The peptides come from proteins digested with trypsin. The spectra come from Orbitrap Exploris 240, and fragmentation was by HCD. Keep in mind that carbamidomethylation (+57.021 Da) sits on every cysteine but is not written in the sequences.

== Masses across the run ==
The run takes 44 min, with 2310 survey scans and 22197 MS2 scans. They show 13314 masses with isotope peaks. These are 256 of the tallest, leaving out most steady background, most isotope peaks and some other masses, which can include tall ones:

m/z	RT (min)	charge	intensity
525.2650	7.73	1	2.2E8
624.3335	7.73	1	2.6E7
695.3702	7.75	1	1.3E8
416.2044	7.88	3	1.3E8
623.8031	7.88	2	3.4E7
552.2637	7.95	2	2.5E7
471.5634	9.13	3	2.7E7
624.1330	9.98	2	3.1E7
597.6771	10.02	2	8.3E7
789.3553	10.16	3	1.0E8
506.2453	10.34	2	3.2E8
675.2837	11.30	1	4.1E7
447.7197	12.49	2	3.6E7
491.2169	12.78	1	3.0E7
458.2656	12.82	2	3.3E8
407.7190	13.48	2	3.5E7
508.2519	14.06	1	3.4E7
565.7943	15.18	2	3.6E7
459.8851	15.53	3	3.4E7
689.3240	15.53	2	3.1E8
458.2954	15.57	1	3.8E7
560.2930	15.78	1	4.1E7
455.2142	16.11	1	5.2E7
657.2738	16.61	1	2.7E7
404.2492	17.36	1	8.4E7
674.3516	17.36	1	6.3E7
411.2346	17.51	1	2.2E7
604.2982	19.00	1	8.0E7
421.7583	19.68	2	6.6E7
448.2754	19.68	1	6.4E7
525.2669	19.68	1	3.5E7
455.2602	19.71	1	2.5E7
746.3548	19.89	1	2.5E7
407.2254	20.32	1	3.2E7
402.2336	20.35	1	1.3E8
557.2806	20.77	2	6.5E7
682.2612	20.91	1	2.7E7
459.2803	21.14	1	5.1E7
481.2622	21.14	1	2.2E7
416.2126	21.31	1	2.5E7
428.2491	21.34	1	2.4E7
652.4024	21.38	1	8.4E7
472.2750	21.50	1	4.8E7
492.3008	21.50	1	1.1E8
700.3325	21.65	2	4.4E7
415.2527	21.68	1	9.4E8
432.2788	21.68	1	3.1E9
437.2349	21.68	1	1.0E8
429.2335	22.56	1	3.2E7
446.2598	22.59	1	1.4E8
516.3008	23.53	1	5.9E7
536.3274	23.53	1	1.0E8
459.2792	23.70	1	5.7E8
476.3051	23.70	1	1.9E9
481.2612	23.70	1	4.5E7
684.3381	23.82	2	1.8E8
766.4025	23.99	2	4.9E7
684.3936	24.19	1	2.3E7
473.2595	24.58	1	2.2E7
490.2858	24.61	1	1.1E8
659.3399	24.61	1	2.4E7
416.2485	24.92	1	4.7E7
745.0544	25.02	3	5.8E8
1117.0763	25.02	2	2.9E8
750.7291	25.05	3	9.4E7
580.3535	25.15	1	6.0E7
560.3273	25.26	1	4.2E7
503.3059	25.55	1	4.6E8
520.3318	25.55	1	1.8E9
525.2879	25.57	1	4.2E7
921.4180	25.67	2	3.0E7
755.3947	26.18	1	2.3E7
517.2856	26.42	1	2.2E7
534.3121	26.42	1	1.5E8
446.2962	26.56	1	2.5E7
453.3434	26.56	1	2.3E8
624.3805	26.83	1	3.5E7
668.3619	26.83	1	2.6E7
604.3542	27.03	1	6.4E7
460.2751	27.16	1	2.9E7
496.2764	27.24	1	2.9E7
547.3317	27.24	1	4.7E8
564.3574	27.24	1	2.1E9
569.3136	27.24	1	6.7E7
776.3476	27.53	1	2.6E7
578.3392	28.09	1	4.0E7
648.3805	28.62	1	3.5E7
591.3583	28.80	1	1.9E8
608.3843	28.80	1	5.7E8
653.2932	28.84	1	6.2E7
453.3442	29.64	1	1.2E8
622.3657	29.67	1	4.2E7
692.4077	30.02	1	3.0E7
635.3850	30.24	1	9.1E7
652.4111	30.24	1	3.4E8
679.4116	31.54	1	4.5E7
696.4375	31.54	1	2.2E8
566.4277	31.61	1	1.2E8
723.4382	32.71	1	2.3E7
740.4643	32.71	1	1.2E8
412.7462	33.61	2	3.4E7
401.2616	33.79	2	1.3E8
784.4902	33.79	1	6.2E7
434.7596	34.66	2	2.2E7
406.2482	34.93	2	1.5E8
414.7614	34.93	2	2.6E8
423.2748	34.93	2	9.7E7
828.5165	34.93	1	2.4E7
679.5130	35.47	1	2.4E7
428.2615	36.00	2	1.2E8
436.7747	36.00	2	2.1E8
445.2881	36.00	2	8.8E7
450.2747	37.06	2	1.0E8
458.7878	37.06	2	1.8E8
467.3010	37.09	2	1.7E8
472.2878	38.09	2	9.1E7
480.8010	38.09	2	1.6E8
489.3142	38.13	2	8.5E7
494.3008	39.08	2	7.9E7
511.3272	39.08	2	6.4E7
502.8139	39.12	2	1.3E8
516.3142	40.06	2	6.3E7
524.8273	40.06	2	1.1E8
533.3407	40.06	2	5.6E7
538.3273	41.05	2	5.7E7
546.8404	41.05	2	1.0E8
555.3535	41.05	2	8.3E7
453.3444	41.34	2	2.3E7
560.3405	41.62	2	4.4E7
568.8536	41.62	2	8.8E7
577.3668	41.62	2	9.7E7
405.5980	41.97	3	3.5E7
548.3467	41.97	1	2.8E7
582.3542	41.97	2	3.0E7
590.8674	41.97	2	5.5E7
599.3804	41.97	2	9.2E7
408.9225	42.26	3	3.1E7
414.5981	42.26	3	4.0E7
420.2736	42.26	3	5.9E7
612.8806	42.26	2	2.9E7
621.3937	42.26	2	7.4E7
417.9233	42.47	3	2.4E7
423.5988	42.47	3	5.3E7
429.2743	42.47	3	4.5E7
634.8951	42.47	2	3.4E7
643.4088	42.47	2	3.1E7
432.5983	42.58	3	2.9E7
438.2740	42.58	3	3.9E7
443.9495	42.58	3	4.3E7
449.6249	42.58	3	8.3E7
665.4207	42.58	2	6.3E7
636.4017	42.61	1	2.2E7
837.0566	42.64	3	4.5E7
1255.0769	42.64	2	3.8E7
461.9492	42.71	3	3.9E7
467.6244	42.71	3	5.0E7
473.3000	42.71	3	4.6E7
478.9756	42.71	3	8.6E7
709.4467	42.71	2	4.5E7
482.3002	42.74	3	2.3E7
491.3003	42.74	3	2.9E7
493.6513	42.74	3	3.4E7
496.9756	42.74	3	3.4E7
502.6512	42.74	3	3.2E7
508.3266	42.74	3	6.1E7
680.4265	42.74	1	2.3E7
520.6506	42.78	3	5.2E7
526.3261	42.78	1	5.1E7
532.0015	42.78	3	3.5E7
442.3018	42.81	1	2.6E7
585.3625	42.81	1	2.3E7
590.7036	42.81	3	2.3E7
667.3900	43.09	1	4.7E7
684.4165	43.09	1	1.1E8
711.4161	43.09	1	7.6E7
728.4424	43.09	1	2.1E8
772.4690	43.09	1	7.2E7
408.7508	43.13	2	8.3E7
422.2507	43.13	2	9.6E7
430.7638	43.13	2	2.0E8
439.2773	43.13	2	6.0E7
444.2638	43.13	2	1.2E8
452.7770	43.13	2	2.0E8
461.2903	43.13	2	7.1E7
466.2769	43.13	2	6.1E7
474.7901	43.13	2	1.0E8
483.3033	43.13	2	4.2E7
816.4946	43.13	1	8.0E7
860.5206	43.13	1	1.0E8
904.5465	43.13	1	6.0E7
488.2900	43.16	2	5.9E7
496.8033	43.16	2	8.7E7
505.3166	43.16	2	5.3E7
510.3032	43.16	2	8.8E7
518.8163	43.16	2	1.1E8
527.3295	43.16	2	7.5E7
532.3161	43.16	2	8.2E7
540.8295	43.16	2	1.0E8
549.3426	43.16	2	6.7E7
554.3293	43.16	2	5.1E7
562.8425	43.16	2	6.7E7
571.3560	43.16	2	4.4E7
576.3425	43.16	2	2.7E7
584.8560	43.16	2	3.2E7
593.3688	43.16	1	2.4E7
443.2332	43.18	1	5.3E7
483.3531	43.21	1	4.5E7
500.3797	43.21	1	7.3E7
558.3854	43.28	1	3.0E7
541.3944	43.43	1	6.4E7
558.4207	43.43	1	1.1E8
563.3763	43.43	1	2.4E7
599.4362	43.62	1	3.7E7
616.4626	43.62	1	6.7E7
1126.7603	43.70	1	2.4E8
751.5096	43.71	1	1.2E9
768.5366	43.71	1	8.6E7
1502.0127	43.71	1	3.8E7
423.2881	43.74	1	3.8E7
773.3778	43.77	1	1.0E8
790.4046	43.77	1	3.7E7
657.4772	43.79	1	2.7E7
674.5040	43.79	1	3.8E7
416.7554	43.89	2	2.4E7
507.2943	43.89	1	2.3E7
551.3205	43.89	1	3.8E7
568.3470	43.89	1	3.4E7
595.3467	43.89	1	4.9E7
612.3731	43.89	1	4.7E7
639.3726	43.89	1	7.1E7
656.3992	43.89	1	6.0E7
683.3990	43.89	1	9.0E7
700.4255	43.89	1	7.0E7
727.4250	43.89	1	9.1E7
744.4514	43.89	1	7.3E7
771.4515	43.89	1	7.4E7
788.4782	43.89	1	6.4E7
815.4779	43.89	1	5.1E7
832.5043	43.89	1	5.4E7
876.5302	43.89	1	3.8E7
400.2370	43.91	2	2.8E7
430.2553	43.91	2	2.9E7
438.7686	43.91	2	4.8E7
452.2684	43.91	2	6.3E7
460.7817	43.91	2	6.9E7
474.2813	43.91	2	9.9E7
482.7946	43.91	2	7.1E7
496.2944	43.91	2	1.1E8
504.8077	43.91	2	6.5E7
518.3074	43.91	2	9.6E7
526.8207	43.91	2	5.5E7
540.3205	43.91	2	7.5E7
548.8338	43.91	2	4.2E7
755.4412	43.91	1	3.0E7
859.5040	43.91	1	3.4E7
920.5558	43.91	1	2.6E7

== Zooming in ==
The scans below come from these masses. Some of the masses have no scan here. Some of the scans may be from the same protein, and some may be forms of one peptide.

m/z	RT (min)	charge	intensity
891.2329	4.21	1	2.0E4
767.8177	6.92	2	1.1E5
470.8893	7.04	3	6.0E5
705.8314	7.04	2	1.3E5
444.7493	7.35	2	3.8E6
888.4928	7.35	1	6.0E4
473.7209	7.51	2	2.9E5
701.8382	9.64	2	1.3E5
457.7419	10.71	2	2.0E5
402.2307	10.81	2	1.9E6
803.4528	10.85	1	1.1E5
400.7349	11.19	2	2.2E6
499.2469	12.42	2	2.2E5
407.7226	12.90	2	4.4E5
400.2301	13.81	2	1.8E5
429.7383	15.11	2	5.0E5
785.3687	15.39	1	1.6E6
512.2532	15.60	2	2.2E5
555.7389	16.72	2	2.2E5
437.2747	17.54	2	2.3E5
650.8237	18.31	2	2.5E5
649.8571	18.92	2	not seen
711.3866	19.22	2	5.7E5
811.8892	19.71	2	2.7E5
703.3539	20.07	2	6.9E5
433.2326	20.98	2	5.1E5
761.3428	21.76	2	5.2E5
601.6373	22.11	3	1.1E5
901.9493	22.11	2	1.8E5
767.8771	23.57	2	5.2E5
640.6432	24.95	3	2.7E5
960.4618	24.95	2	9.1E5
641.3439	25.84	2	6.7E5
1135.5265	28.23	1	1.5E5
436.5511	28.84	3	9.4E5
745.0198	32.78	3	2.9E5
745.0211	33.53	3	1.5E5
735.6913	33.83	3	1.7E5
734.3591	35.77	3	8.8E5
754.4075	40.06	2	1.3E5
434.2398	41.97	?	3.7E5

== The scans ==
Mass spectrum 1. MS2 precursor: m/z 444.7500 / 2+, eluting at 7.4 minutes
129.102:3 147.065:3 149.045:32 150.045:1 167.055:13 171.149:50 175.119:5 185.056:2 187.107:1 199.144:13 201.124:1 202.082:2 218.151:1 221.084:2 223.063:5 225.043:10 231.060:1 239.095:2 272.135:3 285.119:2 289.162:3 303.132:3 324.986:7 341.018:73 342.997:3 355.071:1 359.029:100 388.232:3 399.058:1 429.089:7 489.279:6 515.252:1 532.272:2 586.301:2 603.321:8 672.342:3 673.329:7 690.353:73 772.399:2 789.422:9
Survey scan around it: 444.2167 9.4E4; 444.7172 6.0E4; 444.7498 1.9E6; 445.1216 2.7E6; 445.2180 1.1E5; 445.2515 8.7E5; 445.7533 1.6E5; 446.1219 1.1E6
Best match: VVSNTVNR
Confidence: 0.99
Lower-ranked matches: n/a
Fragment assignments: 171.149 a2+, 175.119 y1+, 187.107 internal VS, 199.144 b2+, 201.124 internal TV, 202.082 internal SN, 272.135 y2-NH3+, 285.119 internal SNT-H2O, 289.162 y2+, 303.132 internal SNT, 388.232 y3+, 489.279 y4+, 603.321 y5+, 672.342 y6-H2O+, 673.329 y6-NH3+, 690.353 y6+, 772.399 y7-NH3+, 789.422 y7+

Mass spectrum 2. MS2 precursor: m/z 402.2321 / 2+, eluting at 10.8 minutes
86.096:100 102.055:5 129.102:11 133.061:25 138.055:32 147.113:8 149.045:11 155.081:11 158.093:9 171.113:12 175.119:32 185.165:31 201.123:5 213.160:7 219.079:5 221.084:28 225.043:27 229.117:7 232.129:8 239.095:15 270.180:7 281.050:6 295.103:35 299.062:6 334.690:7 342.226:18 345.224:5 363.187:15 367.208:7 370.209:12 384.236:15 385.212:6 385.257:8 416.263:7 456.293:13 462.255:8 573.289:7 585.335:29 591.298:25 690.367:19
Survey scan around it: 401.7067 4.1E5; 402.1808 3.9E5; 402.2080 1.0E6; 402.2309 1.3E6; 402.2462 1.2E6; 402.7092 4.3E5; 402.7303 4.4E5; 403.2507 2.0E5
Best match: IVEVSEK
Confidence: 0.90
Lower-ranked matches: n/a
Fragment assignments: 86.096 L/I immonium, 102.055 E immonium, 129.102 y1-H2O+, 147.113 y1+, 185.165 a2+, 213.160 b2+, 363.187 y3+, 462.255 y4+, 573.289 y5-H2O+, 591.298 y5+, 690.367 y6+

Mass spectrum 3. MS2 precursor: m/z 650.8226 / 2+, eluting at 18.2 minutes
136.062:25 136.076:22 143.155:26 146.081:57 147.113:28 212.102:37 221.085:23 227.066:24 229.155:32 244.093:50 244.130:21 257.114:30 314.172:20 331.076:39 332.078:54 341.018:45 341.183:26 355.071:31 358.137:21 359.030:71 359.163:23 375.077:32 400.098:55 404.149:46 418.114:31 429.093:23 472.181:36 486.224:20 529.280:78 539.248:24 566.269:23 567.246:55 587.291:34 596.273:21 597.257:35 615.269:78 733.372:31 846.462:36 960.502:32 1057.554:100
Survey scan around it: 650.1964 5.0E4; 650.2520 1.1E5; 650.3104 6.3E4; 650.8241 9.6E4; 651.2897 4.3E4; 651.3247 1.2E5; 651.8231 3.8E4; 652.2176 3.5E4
Best match: DQPNLNEETIK
Confidence: 0.99
Lower-ranked matches: n/a
Fragment assignments: 147.113 y1+, 227.066 b2-NH3+, 244.093 b2+, 486.224 internal LNEE, 529.280 y9++, 733.372 y6+, 846.462 y7+, 960.502 y8+, 1057.554 y9+

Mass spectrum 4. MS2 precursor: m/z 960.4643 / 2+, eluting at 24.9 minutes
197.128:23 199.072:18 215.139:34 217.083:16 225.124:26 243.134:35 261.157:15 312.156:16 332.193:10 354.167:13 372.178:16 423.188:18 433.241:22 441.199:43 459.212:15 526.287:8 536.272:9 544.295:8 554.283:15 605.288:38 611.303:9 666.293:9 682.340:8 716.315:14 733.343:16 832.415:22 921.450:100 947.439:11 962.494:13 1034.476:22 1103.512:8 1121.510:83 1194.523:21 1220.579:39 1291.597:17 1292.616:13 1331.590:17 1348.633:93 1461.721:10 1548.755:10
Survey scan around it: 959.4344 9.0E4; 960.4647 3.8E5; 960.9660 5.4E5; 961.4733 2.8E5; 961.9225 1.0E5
Best match: ELESIGAVSSDVQGDTANK
Confidence: 0.99
Lower-ranked matches: n/a
Fragment assignments: 199.072 internal ES-H2O, 215.139 a2+, 217.083 internal ES, 225.124 b2-H2O+, 243.134 b2+, 261.157 y2+, 332.193 y3+, 354.167 b3-H2O+, 372.178 b3+, 433.241 y4+, 441.199 b4-H2O+, 459.212 b4+, 554.283 b5-H2O+, 605.288 y6+, 611.303 b6-H2O+, 682.340 b7-H2O+, 716.315 y7-NH3+, 733.343 y7+, 832.415 y8+, 947.439 y9+, 1034.476 y10+, 1103.512 y11-H2O+, 1121.510 y11+, 1220.579 y12+, 1291.597 y13+, 1331.590 y14-NH3+, 1348.633 y14+, 1461.721 y15+, 1548.755 y16+

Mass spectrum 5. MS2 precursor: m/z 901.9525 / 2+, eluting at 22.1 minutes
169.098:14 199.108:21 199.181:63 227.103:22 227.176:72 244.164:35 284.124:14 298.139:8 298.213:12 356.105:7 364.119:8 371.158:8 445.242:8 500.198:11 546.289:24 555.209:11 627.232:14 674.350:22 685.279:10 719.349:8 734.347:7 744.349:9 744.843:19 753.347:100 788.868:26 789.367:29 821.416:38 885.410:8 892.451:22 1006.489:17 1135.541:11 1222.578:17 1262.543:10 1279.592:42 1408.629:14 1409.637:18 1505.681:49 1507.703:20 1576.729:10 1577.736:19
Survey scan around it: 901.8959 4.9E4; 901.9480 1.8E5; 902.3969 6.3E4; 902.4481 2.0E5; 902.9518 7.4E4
Best match: IIAPEGSENAFQTSNPK
Confidence: 0.99
Lower-ranked matches: n/a
Fragment assignments: 169.098 internal AP, 199.108 internal PE-CO, 199.181 a2+, 227.103 internal PE, 227.176 b2+, 244.164 y2+, 284.124 internal PEG, 298.139 internal APE, 298.213 b3+, 371.158 internal PEGS, 445.242 y4+, 500.198 internal PEGSE, 546.289 y5+, 674.350 y6+, 744.349 y14-H2O++, 744.843 y14-NH3++, 753.347 y14++, 788.868 y15++, 789.367 y15++ isotope, 821.416 y7+, 892.451 y8+, 1006.489 y9+, 1135.541 y10+, 1222.578 y11+, 1279.592 y12+, 1408.629 y13+, 1409.637 y13+ isotope, 1505.681 y14+, 1576.729 y15+, 1577.736 y15+ isotope

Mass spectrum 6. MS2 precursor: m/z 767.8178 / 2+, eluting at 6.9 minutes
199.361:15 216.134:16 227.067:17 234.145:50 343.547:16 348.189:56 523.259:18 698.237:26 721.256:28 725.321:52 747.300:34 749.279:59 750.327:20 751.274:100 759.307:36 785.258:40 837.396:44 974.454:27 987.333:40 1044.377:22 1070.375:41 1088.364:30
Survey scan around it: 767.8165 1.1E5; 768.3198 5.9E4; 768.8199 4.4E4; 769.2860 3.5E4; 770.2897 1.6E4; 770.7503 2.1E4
Best match: (+42.01)-SDDNSHSSDTVNSK
Confidence: 0.99
Lower-ranked matches: n/a
Fragment assignments: 216.134 y2-H2O+, 227.067 b2-H2O+, 234.145 y2+, 348.189 y3+, 698.237 b6+, 759.307 parent-NH3++, 785.258 b7+, 837.396 y8+, 974.454 y9+, 987.333 b9+, 1070.375 b10-H2O+, 1088.364 b10+

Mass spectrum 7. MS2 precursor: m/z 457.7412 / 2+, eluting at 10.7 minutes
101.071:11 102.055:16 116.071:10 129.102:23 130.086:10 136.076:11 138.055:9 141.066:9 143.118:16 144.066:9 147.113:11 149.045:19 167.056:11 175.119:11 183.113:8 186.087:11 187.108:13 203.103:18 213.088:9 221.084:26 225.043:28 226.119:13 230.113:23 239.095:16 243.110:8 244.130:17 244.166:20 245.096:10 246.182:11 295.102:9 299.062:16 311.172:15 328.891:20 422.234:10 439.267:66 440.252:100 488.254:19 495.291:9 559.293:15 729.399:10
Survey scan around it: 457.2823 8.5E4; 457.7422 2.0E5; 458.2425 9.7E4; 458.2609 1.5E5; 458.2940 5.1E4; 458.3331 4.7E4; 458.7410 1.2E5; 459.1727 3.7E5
Best match: ANGLAPM(+15.99)PK
Confidence: 0.99
Lower-ranked matches: n/a
Fragment assignments: 129.102 y1-H2O+, 130.086 y1-NH3+, 147.113 y1+, 186.087 b2+, 243.110 b3+, 244.166 y2+, 488.254 y4+, 495.291 y5-CH4SO+, 559.293 y5+, 729.399 y7+

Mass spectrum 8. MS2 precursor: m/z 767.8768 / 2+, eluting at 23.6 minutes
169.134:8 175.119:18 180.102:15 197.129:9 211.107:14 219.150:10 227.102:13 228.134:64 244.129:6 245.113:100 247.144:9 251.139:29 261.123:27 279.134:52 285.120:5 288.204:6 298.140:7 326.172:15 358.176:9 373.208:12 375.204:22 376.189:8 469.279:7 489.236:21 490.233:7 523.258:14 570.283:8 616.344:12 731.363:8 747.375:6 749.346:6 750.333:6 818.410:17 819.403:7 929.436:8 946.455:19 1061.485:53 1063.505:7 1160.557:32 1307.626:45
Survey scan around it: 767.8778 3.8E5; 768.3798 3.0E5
Best match: VQFVDQSDEQALR
Confidence: 0.99
Lower-ranked matches: n/a
Fragment assignments: 175.119 y1+, 211.107 b2-NH3+, 219.150 internal FV-CO, 228.134 b2+, 247.144 internal FV, 288.204 y2+, 358.176 b3-NH3+, 375.204 b3+, 490.233 internal QFVD, 616.344 y5+, 731.363 y6+, 818.410 y7+, 929.436 y8-NH3+, 946.455 y8+, 1061.485 y9+, 1160.557 y10+, 1307.626 y11+

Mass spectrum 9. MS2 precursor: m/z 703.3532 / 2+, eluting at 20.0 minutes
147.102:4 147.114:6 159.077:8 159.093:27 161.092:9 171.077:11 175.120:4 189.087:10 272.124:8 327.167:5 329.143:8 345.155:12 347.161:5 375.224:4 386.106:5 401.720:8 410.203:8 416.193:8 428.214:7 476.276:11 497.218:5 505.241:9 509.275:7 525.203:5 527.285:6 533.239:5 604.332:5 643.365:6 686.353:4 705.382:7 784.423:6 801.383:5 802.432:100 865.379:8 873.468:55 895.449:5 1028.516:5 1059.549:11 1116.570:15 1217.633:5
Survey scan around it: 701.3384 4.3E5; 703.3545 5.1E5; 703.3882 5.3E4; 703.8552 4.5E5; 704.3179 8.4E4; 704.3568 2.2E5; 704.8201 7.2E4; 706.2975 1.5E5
Best match: TSTGWAPTGATVEK
Confidence: 0.99
Lower-ranked matches: n/a
Fragment assignments: 147.114 y1+, 159.077 internal TG, 159.093 W immonium, 161.092 a2+, 171.077 b2-H2O+, 189.087 b2+, 272.124 b3-H2O+, 327.167 internal APTG, 329.143 b4-H2O+, 345.155 internal TGW, 347.161 b4+, 375.224 y3+, 401.720 y8++, 416.193 internal TGWA, 428.214 internal PTGAT, 476.276 y4+, 505.241 a5+, 527.285 internal PTGATV, 533.239 b5+, 604.332 y6+, 705.382 y7+, 784.423 y8-H2O+, 802.432 y8+, 873.468 y9+, 1059.549 y10+, 1116.570 y11+, 1217.633 y12+

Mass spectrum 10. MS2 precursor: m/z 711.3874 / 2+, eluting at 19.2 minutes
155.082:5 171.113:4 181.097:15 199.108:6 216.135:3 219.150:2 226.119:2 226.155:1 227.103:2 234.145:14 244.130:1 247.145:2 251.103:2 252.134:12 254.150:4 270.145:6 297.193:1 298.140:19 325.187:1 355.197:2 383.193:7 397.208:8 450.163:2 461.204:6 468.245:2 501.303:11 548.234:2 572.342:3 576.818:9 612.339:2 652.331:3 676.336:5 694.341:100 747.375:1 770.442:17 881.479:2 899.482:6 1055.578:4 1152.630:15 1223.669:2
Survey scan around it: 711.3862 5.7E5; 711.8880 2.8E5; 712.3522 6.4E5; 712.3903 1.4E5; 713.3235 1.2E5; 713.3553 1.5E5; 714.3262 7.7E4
Best match: PTAPGVEPTAPGSLK
Confidence: 0.95
Lower-ranked matches: n/a
Fragment assignments: 171.113 a2+, 181.097 b2-H2O+, 199.108 b2+, 226.119 internal APG, 252.134 b3-H2O+, 254.150 internal PGV, 270.145 b3+, 325.187 internal APGV, 355.197 internal PGSL, 383.193 internal PGVE, 501.303 y5+, 572.342 y6+, 576.818 y12++, 612.339 y13++, 652.331 b7+, 770.442 y8+, 881.479 y9-H2O+, 899.482 y9+, 1055.578 y11+, 1152.630 y12+, 1223.669 y13+

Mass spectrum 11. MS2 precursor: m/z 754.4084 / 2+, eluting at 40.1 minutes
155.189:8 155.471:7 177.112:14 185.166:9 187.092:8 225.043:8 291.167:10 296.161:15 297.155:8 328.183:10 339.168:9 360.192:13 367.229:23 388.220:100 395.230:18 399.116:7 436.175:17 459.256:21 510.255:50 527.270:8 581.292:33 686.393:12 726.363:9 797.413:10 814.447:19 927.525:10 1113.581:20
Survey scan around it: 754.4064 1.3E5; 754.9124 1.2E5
Best match: (-17.03)-QALVDALQQVAPGSK
Confidence: 0.99
Lower-ranked matches: n/a
Fragment assignments: 291.167 y3+, 296.161 b3+, 388.220 y4+, 395.230 b4+, 459.256 y5+, 510.255 b5+, 581.292 b6+, 686.393 y7+, 797.413 y8-NH3+, 814.447 y8+, 927.525 y9+, 1113.581 y11+

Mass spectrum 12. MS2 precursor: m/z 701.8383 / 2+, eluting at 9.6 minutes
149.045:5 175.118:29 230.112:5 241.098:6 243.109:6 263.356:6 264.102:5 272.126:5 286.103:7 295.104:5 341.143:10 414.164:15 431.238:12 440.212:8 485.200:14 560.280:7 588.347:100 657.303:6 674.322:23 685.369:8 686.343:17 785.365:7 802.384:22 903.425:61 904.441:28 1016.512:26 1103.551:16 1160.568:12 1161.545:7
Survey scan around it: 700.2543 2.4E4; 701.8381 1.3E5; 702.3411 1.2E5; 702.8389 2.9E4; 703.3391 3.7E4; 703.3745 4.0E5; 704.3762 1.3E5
Best match: GANGSLTQNEQQR
Confidence: 0.99
Lower-ranked matches: n/a
Fragment assignments: 175.118 y1+, 230.112 internal TQ, 243.109 b3+, 431.238 y3+, 560.280 y4+, 657.303 y5-NH3+, 674.322 y5+, 785.365 y6-NH3+, 802.384 y6+, 903.425 y7+, 1016.512 y8+, 1103.551 y9+, 1160.568 y10+

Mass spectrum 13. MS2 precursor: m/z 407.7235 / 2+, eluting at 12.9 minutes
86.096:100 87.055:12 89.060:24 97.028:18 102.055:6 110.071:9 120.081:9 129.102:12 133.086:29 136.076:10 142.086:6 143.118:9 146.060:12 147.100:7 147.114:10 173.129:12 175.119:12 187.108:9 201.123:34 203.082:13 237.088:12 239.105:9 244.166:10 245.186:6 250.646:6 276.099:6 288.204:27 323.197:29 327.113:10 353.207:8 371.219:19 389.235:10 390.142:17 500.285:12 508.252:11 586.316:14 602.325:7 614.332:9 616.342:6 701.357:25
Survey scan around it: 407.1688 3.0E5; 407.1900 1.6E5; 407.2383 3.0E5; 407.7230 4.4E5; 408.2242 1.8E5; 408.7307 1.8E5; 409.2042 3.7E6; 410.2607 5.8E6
Best match: ISNPDLR
Confidence: 0.98
Lower-ranked matches: n/a
Fragment assignments: 86.096 L/I immonium, 87.055 N immonium, 173.129 a2+, 175.119 y1+, 201.123 b2+, 250.646 y4++, 288.204 y2+, 500.285 y4+, 614.332 y5+, 701.357 y6+

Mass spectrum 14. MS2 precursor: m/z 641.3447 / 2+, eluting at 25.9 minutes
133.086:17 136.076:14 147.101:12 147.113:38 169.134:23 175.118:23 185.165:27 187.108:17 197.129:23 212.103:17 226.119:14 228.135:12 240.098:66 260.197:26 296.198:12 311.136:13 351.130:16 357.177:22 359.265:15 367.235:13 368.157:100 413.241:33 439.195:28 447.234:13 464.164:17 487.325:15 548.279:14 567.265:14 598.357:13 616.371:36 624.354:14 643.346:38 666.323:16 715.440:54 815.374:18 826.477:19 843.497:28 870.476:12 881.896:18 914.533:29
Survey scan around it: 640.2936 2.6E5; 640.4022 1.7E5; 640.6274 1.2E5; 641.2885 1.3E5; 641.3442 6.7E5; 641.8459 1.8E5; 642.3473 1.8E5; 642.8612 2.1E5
Best match: (-17.03)-QQQAQVEQVLK
Confidence: 0.99
Lower-ranked matches: n/a
Fragment assignments: 147.113 y1+, 212.103 a2+, 228.135 internal QV, 240.098 b2+, 260.197 y2+, 351.130 b3-NH3+, 357.177 internal QVE, 359.265 y3+, 368.157 b3+, 413.241 y7-H2O++, 439.195 b4+, 487.325 y4+, 598.357 y5-H2O+, 616.371 y5+, 666.323 b6+, 715.440 y6+, 826.477 y7-NH3+, 843.497 y7+, 914.533 y8+

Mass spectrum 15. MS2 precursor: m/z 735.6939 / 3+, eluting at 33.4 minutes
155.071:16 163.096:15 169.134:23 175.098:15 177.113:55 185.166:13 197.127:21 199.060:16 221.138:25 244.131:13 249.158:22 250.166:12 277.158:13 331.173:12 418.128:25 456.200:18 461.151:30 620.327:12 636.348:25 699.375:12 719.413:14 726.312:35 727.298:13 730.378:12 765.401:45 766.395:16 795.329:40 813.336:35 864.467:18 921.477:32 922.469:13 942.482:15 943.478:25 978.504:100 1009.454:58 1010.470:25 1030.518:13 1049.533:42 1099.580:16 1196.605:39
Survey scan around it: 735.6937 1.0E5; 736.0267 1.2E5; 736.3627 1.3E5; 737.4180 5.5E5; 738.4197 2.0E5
Best match: SEHDTGVSPVFAGGVEW(+3.99)AVTR
Confidence: 0.35
Lower-ranked matches: n/a
Fragment assignments: 169.134 internal PV-CO, 197.127 internal PV, 244.131 internal GVS, 636.348 y5+, 726.312 b7+, 765.401 y6+, 795.329 b8-H2O+, 813.336 b8+, 864.467 y7+, 921.477 y8+, 978.504 y9+, 1009.454 b10+, 1049.533 y10+, 1196.605 y11+

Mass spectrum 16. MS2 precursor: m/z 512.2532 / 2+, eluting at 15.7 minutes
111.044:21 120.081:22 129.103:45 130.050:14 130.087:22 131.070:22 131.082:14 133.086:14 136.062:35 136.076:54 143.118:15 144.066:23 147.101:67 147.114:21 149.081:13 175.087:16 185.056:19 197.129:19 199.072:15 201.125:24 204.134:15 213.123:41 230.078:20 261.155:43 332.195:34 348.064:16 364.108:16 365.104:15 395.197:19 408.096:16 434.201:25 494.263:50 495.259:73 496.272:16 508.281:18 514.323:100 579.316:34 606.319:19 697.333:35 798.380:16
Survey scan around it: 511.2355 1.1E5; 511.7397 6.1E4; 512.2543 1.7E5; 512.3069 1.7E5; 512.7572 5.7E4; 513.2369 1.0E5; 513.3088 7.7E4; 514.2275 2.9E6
Best match: ESDLALM(+15.99)TK
Confidence: 0.80
Lower-ranked matches: n/a
Fragment assignments: 129.103 y1-H2O+, 130.087 y1-NH3+, 147.114 y1+, 199.072 b2-H2O+, 395.197 y3+, 508.281 y4+, 579.316 y5+

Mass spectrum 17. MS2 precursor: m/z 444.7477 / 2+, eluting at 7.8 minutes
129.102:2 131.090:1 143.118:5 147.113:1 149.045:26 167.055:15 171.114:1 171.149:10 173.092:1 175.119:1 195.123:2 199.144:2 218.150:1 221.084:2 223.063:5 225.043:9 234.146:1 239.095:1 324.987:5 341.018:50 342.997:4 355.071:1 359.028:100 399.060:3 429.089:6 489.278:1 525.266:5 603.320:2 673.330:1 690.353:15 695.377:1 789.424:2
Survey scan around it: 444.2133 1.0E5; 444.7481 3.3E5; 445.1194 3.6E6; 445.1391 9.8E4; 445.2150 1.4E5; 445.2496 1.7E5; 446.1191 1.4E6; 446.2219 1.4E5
Same precursor as scan 1 and at about the same time. The peaks in common include that scan's b2+, y1+, y4+, y5+, y6+ and y7+.
Best match: VVSNTVNR
Confidence: 0.90
Lower-ranked matches: n/a
Fragment assignments: 171.149 a2+, 175.119 y1+, 199.144 b2+, 489.278 y4+, 603.320 y5+, 673.330 y6-NH3+, 690.353 y6+, 789.424 y7+

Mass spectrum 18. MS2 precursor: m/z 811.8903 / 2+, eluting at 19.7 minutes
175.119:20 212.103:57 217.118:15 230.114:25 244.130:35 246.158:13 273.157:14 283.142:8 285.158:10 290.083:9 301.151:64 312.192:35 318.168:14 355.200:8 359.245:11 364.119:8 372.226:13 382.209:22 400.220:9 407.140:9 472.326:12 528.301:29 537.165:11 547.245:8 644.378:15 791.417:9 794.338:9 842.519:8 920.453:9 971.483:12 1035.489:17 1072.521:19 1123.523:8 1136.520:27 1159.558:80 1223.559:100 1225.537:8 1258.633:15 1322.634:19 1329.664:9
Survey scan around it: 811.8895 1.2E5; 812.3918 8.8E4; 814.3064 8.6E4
Best match: GTAAVSTDEM(+15.99)GDIIAR
Confidence: 0.99
Lower-ranked matches: n/a
Fragment assignments: 175.119 y1+, 212.103 b3-H2O+, 230.114 b3+, 244.130 internal TAA, 246.158 y2+, 273.157 a4+, 283.142 b4-H2O+, 301.151 b4+, 359.245 y3+, 372.226 a5+, 382.209 b5-H2O+, 400.220 b5+, 472.326 y4+, 644.378 y6+, 791.417 y7+, 920.453 y8+, 971.483 y9-CH4SO+, 1035.489 y9+, 1136.520 y10+, 1159.558 y11-CH4SO+, 1223.559 y11+, 1258.633 y12-CH4SO+, 1322.634 y12+, 1329.664 y13-CH4SO+

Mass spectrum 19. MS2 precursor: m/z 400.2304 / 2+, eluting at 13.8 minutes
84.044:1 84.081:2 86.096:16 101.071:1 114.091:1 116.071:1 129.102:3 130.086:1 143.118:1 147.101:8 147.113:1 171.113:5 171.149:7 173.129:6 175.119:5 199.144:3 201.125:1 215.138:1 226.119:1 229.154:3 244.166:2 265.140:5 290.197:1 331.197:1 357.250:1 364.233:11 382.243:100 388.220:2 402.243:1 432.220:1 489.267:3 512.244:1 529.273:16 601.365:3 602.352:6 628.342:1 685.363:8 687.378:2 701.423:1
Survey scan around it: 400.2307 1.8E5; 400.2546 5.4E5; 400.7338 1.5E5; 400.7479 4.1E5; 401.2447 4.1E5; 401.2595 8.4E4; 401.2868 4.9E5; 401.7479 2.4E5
Best match: IGVPQER at M+1
Confidence: 0.99
Lower-ranked matches: n/a
Fragment assignments: 84.044 E-H2O immonium, 86.096 L/I immonium, 101.071 Q immonium, 143.118 a2+, 171.113 b2+, 175.119 y1+, 265.140 y4++, 432.220 y3+, 512.244 y4-NH3+, 529.273 y4+, 628.342 y5+, 685.363 y6+

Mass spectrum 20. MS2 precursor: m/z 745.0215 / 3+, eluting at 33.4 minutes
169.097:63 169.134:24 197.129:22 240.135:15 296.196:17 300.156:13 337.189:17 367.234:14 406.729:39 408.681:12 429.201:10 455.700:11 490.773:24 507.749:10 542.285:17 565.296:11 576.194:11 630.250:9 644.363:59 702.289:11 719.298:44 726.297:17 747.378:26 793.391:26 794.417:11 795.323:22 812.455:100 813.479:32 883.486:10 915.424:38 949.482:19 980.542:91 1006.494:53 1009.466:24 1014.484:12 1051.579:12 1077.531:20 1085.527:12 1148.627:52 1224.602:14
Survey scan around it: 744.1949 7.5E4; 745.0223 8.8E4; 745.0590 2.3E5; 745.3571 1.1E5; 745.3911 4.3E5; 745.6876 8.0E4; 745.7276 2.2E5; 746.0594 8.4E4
Best match: SEHDTGVSPVFAGGVEW(+31.99)AVTR
Confidence: 0.35
Lower-ranked matches: n/a
Fragment assignments: 455.700 b9++, 726.297 b7+, 793.391 y6+, 795.323 b8-H2O+, 949.482 y8+, 1006.494 y9+, 1009.466 b10+, 1077.531 y10+, 1224.602 y11+

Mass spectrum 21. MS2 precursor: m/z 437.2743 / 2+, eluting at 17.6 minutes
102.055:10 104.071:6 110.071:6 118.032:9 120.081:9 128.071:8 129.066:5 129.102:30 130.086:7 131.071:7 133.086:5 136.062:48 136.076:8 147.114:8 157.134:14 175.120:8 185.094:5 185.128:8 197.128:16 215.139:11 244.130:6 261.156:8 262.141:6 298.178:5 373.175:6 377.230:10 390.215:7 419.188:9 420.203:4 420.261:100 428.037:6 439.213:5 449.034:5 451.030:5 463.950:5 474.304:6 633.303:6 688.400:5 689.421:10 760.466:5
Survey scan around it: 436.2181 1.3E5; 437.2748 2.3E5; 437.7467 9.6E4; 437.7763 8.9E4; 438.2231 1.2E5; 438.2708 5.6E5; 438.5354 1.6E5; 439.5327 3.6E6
Best match: IATTLINK
Confidence: 0.90
Lower-ranked matches: n/a
Fragment assignments: 129.102 y1-H2O+, 130.086 y1-NH3+, 147.114 y1+, 157.134 a2+, 185.128 b2+, 244.130 y2-NH3+, 261.156 y2+, 689.421 y6+, 760.466 y7+

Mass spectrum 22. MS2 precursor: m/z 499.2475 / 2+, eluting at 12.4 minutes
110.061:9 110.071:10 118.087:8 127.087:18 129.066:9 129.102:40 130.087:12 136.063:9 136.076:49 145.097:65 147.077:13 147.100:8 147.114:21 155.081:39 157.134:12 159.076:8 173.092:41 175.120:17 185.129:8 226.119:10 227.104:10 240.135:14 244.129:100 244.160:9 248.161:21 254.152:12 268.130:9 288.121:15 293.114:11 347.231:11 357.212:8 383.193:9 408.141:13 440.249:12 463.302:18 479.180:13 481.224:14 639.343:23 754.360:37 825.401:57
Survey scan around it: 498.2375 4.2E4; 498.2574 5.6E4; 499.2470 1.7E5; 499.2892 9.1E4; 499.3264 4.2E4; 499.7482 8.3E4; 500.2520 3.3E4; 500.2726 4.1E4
Best match: ATADYEVTK
Confidence: 0.99
Lower-ranked matches: n/a
Fragment assignments: 129.102 y1-H2O+, 130.087 y1-NH3+, 136.076 Y immonium, 145.097 a2+, 147.114 y1+, 155.081 b2-H2O+, 173.092 b2+, 226.119 b3-H2O+, 244.129 b3+, 248.161 y2+, 288.121 internal TAD, 293.114 internal YE, 347.231 y3+, 408.141 internal DYE, 479.180 internal ADYE, 639.343 y5+, 754.360 y6+, 825.401 y7+

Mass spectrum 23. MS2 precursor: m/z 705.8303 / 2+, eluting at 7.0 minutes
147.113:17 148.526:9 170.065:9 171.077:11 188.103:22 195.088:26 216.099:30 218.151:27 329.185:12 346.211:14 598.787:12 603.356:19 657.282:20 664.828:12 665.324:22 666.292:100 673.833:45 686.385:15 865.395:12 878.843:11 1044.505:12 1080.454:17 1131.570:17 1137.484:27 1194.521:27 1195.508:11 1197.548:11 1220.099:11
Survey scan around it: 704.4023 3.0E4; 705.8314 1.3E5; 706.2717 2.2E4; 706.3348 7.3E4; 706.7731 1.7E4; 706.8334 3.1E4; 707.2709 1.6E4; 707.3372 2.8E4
Best match: NTSDKDM(+15.99)SGLQAK
Confidence: 0.99
Lower-ranked matches: n/a
Fragment assignments: 147.113 y1+, 188.103 a2+, 216.099 b2+, 218.151 y2+, 329.185 y3-NH3+, 346.211 y3+, 603.356 y6+, 673.833 parent-CH4SO++, 686.385 y7-CH4SO+, 865.395 y8+, 1131.570 y11-CH4SO+

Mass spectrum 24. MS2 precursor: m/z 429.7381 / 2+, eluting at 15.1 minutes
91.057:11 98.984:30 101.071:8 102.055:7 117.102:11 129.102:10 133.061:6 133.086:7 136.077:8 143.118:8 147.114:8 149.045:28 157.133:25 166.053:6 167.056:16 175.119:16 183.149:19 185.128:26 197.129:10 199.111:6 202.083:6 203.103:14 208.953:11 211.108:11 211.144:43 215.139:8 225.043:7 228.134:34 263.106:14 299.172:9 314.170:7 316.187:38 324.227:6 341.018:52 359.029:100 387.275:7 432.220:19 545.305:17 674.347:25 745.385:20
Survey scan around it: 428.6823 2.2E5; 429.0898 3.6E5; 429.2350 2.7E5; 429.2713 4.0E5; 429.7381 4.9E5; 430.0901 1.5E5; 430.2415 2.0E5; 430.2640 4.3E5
Best match: LAELGAER
Confidence: 0.90
Lower-ranked matches: LAELQER (prob. 0.10)
Fragment assignments, assuming the first: 102.055 E immonium, 157.133 a2+, 175.119 y1+, 185.128 b2+, 314.170 b3+, 432.220 y4+, 545.305 y5+, 674.347 y6+, 745.385 y7+

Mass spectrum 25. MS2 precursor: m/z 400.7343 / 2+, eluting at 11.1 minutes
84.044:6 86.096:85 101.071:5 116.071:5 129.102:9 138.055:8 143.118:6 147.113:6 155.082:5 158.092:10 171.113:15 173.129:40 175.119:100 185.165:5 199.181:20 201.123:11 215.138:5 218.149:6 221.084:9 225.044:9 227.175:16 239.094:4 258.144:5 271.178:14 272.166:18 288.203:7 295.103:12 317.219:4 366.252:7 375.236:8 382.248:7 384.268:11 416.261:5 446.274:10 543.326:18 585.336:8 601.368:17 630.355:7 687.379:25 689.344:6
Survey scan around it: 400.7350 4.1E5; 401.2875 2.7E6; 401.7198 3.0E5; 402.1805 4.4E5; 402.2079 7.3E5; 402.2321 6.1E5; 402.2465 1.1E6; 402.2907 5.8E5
Best match: IGSPAVTR
Confidence: 0.99
Lower-ranked matches: n/a
Fragment assignments: 86.096 L/I immonium, 143.118 a2+, 158.092 y1-NH3+, 171.113 b2+, 173.129 internal VT-CO, 175.119 y1+, 201.123 internal VT, 258.144 b3+, 272.166 y5++, 375.236 y3+, 446.274 y4+, 543.326 y5+, 630.355 y6+, 687.379 y7+

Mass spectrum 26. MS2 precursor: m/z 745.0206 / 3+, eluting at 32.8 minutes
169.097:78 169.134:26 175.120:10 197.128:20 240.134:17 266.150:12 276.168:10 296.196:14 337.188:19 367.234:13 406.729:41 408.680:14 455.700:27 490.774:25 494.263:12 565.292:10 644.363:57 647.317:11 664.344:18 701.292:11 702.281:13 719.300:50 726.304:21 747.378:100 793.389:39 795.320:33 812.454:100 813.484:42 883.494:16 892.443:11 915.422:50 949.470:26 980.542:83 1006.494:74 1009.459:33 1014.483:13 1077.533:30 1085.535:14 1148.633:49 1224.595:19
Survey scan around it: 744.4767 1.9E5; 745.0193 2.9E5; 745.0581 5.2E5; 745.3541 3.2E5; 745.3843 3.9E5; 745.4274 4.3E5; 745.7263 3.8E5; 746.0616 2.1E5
Best match: SEHDTGVSPVFAGGVEW(+31.99)AVTR
Confidence: 0.85
Lower-ranked matches: n/a
Fragment assignments: 175.120 y1+, 276.168 y2+, 455.700 b9++, 647.317 y5-NH3+, 664.344 y5+, 726.304 b7+, 793.389 y6+, 795.320 b8-H2O+, 892.443 y7+, 949.470 y8+, 1006.494 y9+, 1009.459 b10+, 1077.533 y10+, 1224.595 y11+

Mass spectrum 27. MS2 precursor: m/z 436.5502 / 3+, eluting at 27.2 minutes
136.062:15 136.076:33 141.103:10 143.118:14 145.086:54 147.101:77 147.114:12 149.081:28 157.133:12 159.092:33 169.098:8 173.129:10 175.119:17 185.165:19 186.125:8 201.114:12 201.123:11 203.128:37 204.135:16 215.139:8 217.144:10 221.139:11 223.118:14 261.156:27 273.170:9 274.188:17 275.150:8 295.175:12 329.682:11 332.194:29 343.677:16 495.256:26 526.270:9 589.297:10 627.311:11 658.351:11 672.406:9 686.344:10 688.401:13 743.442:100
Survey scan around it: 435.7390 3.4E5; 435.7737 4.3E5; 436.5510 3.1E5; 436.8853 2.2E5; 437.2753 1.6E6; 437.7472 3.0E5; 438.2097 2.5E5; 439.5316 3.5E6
Best match: APKDNTWYAGGK
Confidence: 0.99
Lower-ranked matches: n/a
Fragment assignments: 136.076 Y immonium, 141.103 a2+, 147.114 y1+, 159.092 W immonium, 169.098 b2+, 186.125 y2-H2O+, 204.135 y2+, 261.156 y3+, 332.194 y4+, 495.256 y5+, 526.270 b5+, 627.311 b6+

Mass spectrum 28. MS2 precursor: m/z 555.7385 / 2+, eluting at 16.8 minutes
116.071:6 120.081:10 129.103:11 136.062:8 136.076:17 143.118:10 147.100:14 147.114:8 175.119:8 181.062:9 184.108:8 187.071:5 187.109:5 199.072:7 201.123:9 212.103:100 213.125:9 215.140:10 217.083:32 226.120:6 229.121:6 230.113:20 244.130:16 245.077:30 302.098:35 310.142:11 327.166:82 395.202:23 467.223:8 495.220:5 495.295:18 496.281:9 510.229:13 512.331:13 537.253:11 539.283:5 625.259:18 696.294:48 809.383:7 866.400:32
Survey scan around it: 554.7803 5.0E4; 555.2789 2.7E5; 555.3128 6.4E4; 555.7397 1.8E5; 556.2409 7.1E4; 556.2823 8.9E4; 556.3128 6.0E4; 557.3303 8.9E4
Best match: DEGLADDGYR
Confidence: 0.99
Lower-ranked matches: n/a
Fragment assignments: 136.076 Y immonium, 175.119 y1+, 217.083 a2+, 245.077 b2+, 302.098 b3+, 395.202 y3+, 510.229 y4+, 625.259 y5+, 696.294 y6+, 809.383 y7+, 866.400 y8+

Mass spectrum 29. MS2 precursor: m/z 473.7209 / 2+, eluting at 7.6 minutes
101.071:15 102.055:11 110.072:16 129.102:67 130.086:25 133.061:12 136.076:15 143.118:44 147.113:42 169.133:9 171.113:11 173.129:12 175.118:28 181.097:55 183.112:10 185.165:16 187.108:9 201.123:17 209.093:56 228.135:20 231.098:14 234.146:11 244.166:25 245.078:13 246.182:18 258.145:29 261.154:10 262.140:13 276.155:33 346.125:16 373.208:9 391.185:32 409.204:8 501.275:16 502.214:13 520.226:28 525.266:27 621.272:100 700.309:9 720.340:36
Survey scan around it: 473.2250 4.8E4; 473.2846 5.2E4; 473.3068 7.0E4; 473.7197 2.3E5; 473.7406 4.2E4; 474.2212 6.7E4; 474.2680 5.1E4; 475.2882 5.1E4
Best match: EPVTEDEK
Confidence: 0.99
Lower-ranked matches: n/a
Fragment assignments: 102.055 a1+, 129.102 y1-H2O+, 130.086 y1-NH3+, 147.113 y1+, 173.129 internal VT-CO, 183.112 internal VT-H2O, 201.123 internal VT, 209.093 b2-H2O+, 231.098 internal TE, 245.078 internal ED, 258.145 y2-H2O+, 276.155 y2+, 346.125 internal TED, 391.185 y3+, 409.204 y7++, 502.214 y4-H2O+, 520.226 y4+, 621.272 y5+, 720.340 y6+

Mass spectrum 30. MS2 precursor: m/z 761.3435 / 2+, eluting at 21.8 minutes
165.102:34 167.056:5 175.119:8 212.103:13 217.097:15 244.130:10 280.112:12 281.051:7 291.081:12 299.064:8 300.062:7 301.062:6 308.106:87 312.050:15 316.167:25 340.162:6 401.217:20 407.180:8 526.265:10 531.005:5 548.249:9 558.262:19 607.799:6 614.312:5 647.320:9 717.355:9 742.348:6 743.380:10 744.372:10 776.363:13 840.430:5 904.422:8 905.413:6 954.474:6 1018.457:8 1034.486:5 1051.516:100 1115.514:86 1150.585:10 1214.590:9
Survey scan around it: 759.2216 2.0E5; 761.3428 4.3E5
Best match: FCVPNQEVM(+15.99)PER
Confidence: 0.99
Lower-ranked matches: n/a
Fragment assignments: 175.119 y1+, 212.103 internal PN, 280.112 a2+, 308.106 b2+, 340.162 internal PNQ, 401.217 y3+, 407.180 b3+, 526.265 y9-CH4SO++, 548.249 y4+, 558.262 y9++, 607.799 y10++, 647.320 y5+, 776.363 y6+, 904.422 y7+, 1018.457 y8+, 1051.516 y9-CH4SO+, 1115.514 y9+, 1150.585 y10-CH4SO+, 1214.590 y10+

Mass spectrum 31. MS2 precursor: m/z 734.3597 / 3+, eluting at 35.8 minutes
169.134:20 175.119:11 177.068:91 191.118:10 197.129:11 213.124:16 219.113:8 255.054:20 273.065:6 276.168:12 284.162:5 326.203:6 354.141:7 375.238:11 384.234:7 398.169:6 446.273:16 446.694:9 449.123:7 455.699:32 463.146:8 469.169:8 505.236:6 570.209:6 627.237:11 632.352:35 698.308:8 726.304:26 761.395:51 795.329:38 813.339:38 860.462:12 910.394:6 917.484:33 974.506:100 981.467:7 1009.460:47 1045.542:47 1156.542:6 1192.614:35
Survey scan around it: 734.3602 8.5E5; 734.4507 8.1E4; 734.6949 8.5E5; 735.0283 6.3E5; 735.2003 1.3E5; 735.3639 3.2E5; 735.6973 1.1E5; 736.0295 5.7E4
Relative to scan 26, the neutral mass is about 31.98 Da lighter. Recurring here: that scan's b7+, b9++, b10+, y1+ and y2+. Moved by the same mass: scan 26's y5+ to 632.352, y6+ to 761.395, y7+ to 860.462, y8+ to 917.484, y9+ to 974.506.
Best match: SEHDTGVSPVFAGGVEWAVTR
Confidence: 0.99
Lower-ranked matches: n/a
Fragment assignments: 169.134 internal PV-CO, 175.119 y1+, 191.118 internal FA-CO, 197.129 internal PV, 219.113 internal FA, 276.168 y2+, 284.162 internal VSP, 354.141 b3+, 375.238 y3+, 398.169 b8-H2O++, 446.273 y4+, 446.694 b9-H2O++, 455.699 b9++, 469.169 b4+, 505.236 b10++, 627.237 b6+, 632.352 y5+, 698.308 a7+, 726.304 b7+, 761.395 y6+, 795.329 b8-H2O+, 813.339 b8+, 860.462 y7+, 910.394 b9+, 917.484 y8+, 974.506 y9+, 981.467 a10+, 1009.460 b10+, 1045.542 y10+, 1192.614 y11+

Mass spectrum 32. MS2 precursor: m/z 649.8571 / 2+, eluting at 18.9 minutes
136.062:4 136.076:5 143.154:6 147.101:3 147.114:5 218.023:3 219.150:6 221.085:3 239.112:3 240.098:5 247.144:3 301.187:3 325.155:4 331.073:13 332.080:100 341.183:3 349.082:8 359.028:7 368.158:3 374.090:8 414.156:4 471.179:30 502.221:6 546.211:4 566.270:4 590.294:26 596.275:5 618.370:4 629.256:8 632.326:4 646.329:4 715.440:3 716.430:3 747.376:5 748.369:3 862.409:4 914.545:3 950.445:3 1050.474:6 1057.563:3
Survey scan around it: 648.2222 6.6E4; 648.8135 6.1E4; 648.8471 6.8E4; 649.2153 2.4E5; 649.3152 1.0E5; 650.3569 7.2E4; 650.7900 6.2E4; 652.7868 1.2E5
Relative to scan 14, the neutral mass is about 17.02 Da heavier. The peaks in common include scan 14's y1+, y6+ and y8+.
Best match: QQQAQVEQVLK
Confidence: 0.90
Lower-ranked matches: n/a
Fragment assignments: 147.114 y1+, 239.112 b2-H2O+, 240.098 b2-NH3+, 368.158 b3-NH3+, 566.270 b5-H2O+, 715.440 y6+, 914.545 y8+

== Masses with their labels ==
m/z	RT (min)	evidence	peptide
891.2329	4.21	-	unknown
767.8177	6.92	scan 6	(+42.01)-SDDNSHSSDTVNSK
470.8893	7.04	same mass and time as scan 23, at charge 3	NTSDKDM(+15.99)SGLQAK
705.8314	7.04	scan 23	NTSDKDM(+15.99)SGLQAK
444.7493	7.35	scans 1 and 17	VVSNTVNR
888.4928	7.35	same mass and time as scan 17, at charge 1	VVSNTVNR
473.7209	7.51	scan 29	EPVTEDEK
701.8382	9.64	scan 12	GANGSLTQNEQQR
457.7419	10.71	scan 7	ANGLAPM(+15.99)PK
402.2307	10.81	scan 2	IVEVSEK
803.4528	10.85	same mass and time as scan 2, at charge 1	IVEVSEK
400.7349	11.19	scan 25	IGSPAVTR
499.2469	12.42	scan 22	ATADYEVTK
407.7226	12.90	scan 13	ISNPDLR
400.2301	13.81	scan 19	IGVPQER at M+1
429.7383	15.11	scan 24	LAELGAER
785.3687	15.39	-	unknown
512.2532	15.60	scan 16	ESDLALM(+15.99)TK (uncertain)
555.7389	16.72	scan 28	DEGLADDGYR
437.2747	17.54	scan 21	IATTLINK
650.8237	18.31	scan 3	DQPNLNEETIK
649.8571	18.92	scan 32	QQQAQVEQVLK
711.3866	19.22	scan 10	PTAPGVEPTAPGSLK
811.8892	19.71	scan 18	GTAAVSTDEM(+15.99)GDIIAR
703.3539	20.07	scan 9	TSTGWAPTGATVEK
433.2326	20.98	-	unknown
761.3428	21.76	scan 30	FCVPNQEVM(+15.99)PER
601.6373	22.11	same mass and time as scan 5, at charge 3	IIAPEGSENAFQTSNPK
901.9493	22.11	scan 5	IIAPEGSENAFQTSNPK
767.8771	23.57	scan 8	VQFVDQSDEQALR
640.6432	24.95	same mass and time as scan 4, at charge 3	ELESIGAVSSDVQGDTANK
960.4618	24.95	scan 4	ELESIGAVSSDVQGDTANK
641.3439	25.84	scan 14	(-17.03)-QQQAQVEQVLK
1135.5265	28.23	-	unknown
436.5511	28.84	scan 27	APKDNTWYAGGK
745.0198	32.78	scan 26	SEHDTGVSPVFAGGVEW(+31.99)AVTR
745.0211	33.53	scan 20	SEHDTGVSPVFAGGVEW(+31.99)AVTR (only a guess)
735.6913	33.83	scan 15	SEHDTGVSPVFAGGVEW(+3.99)AVTR (only a guess)
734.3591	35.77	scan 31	SEHDTGVSPVFAGGVEWAVTR
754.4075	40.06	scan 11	(-17.03)-QALVDALQQVAPGSK
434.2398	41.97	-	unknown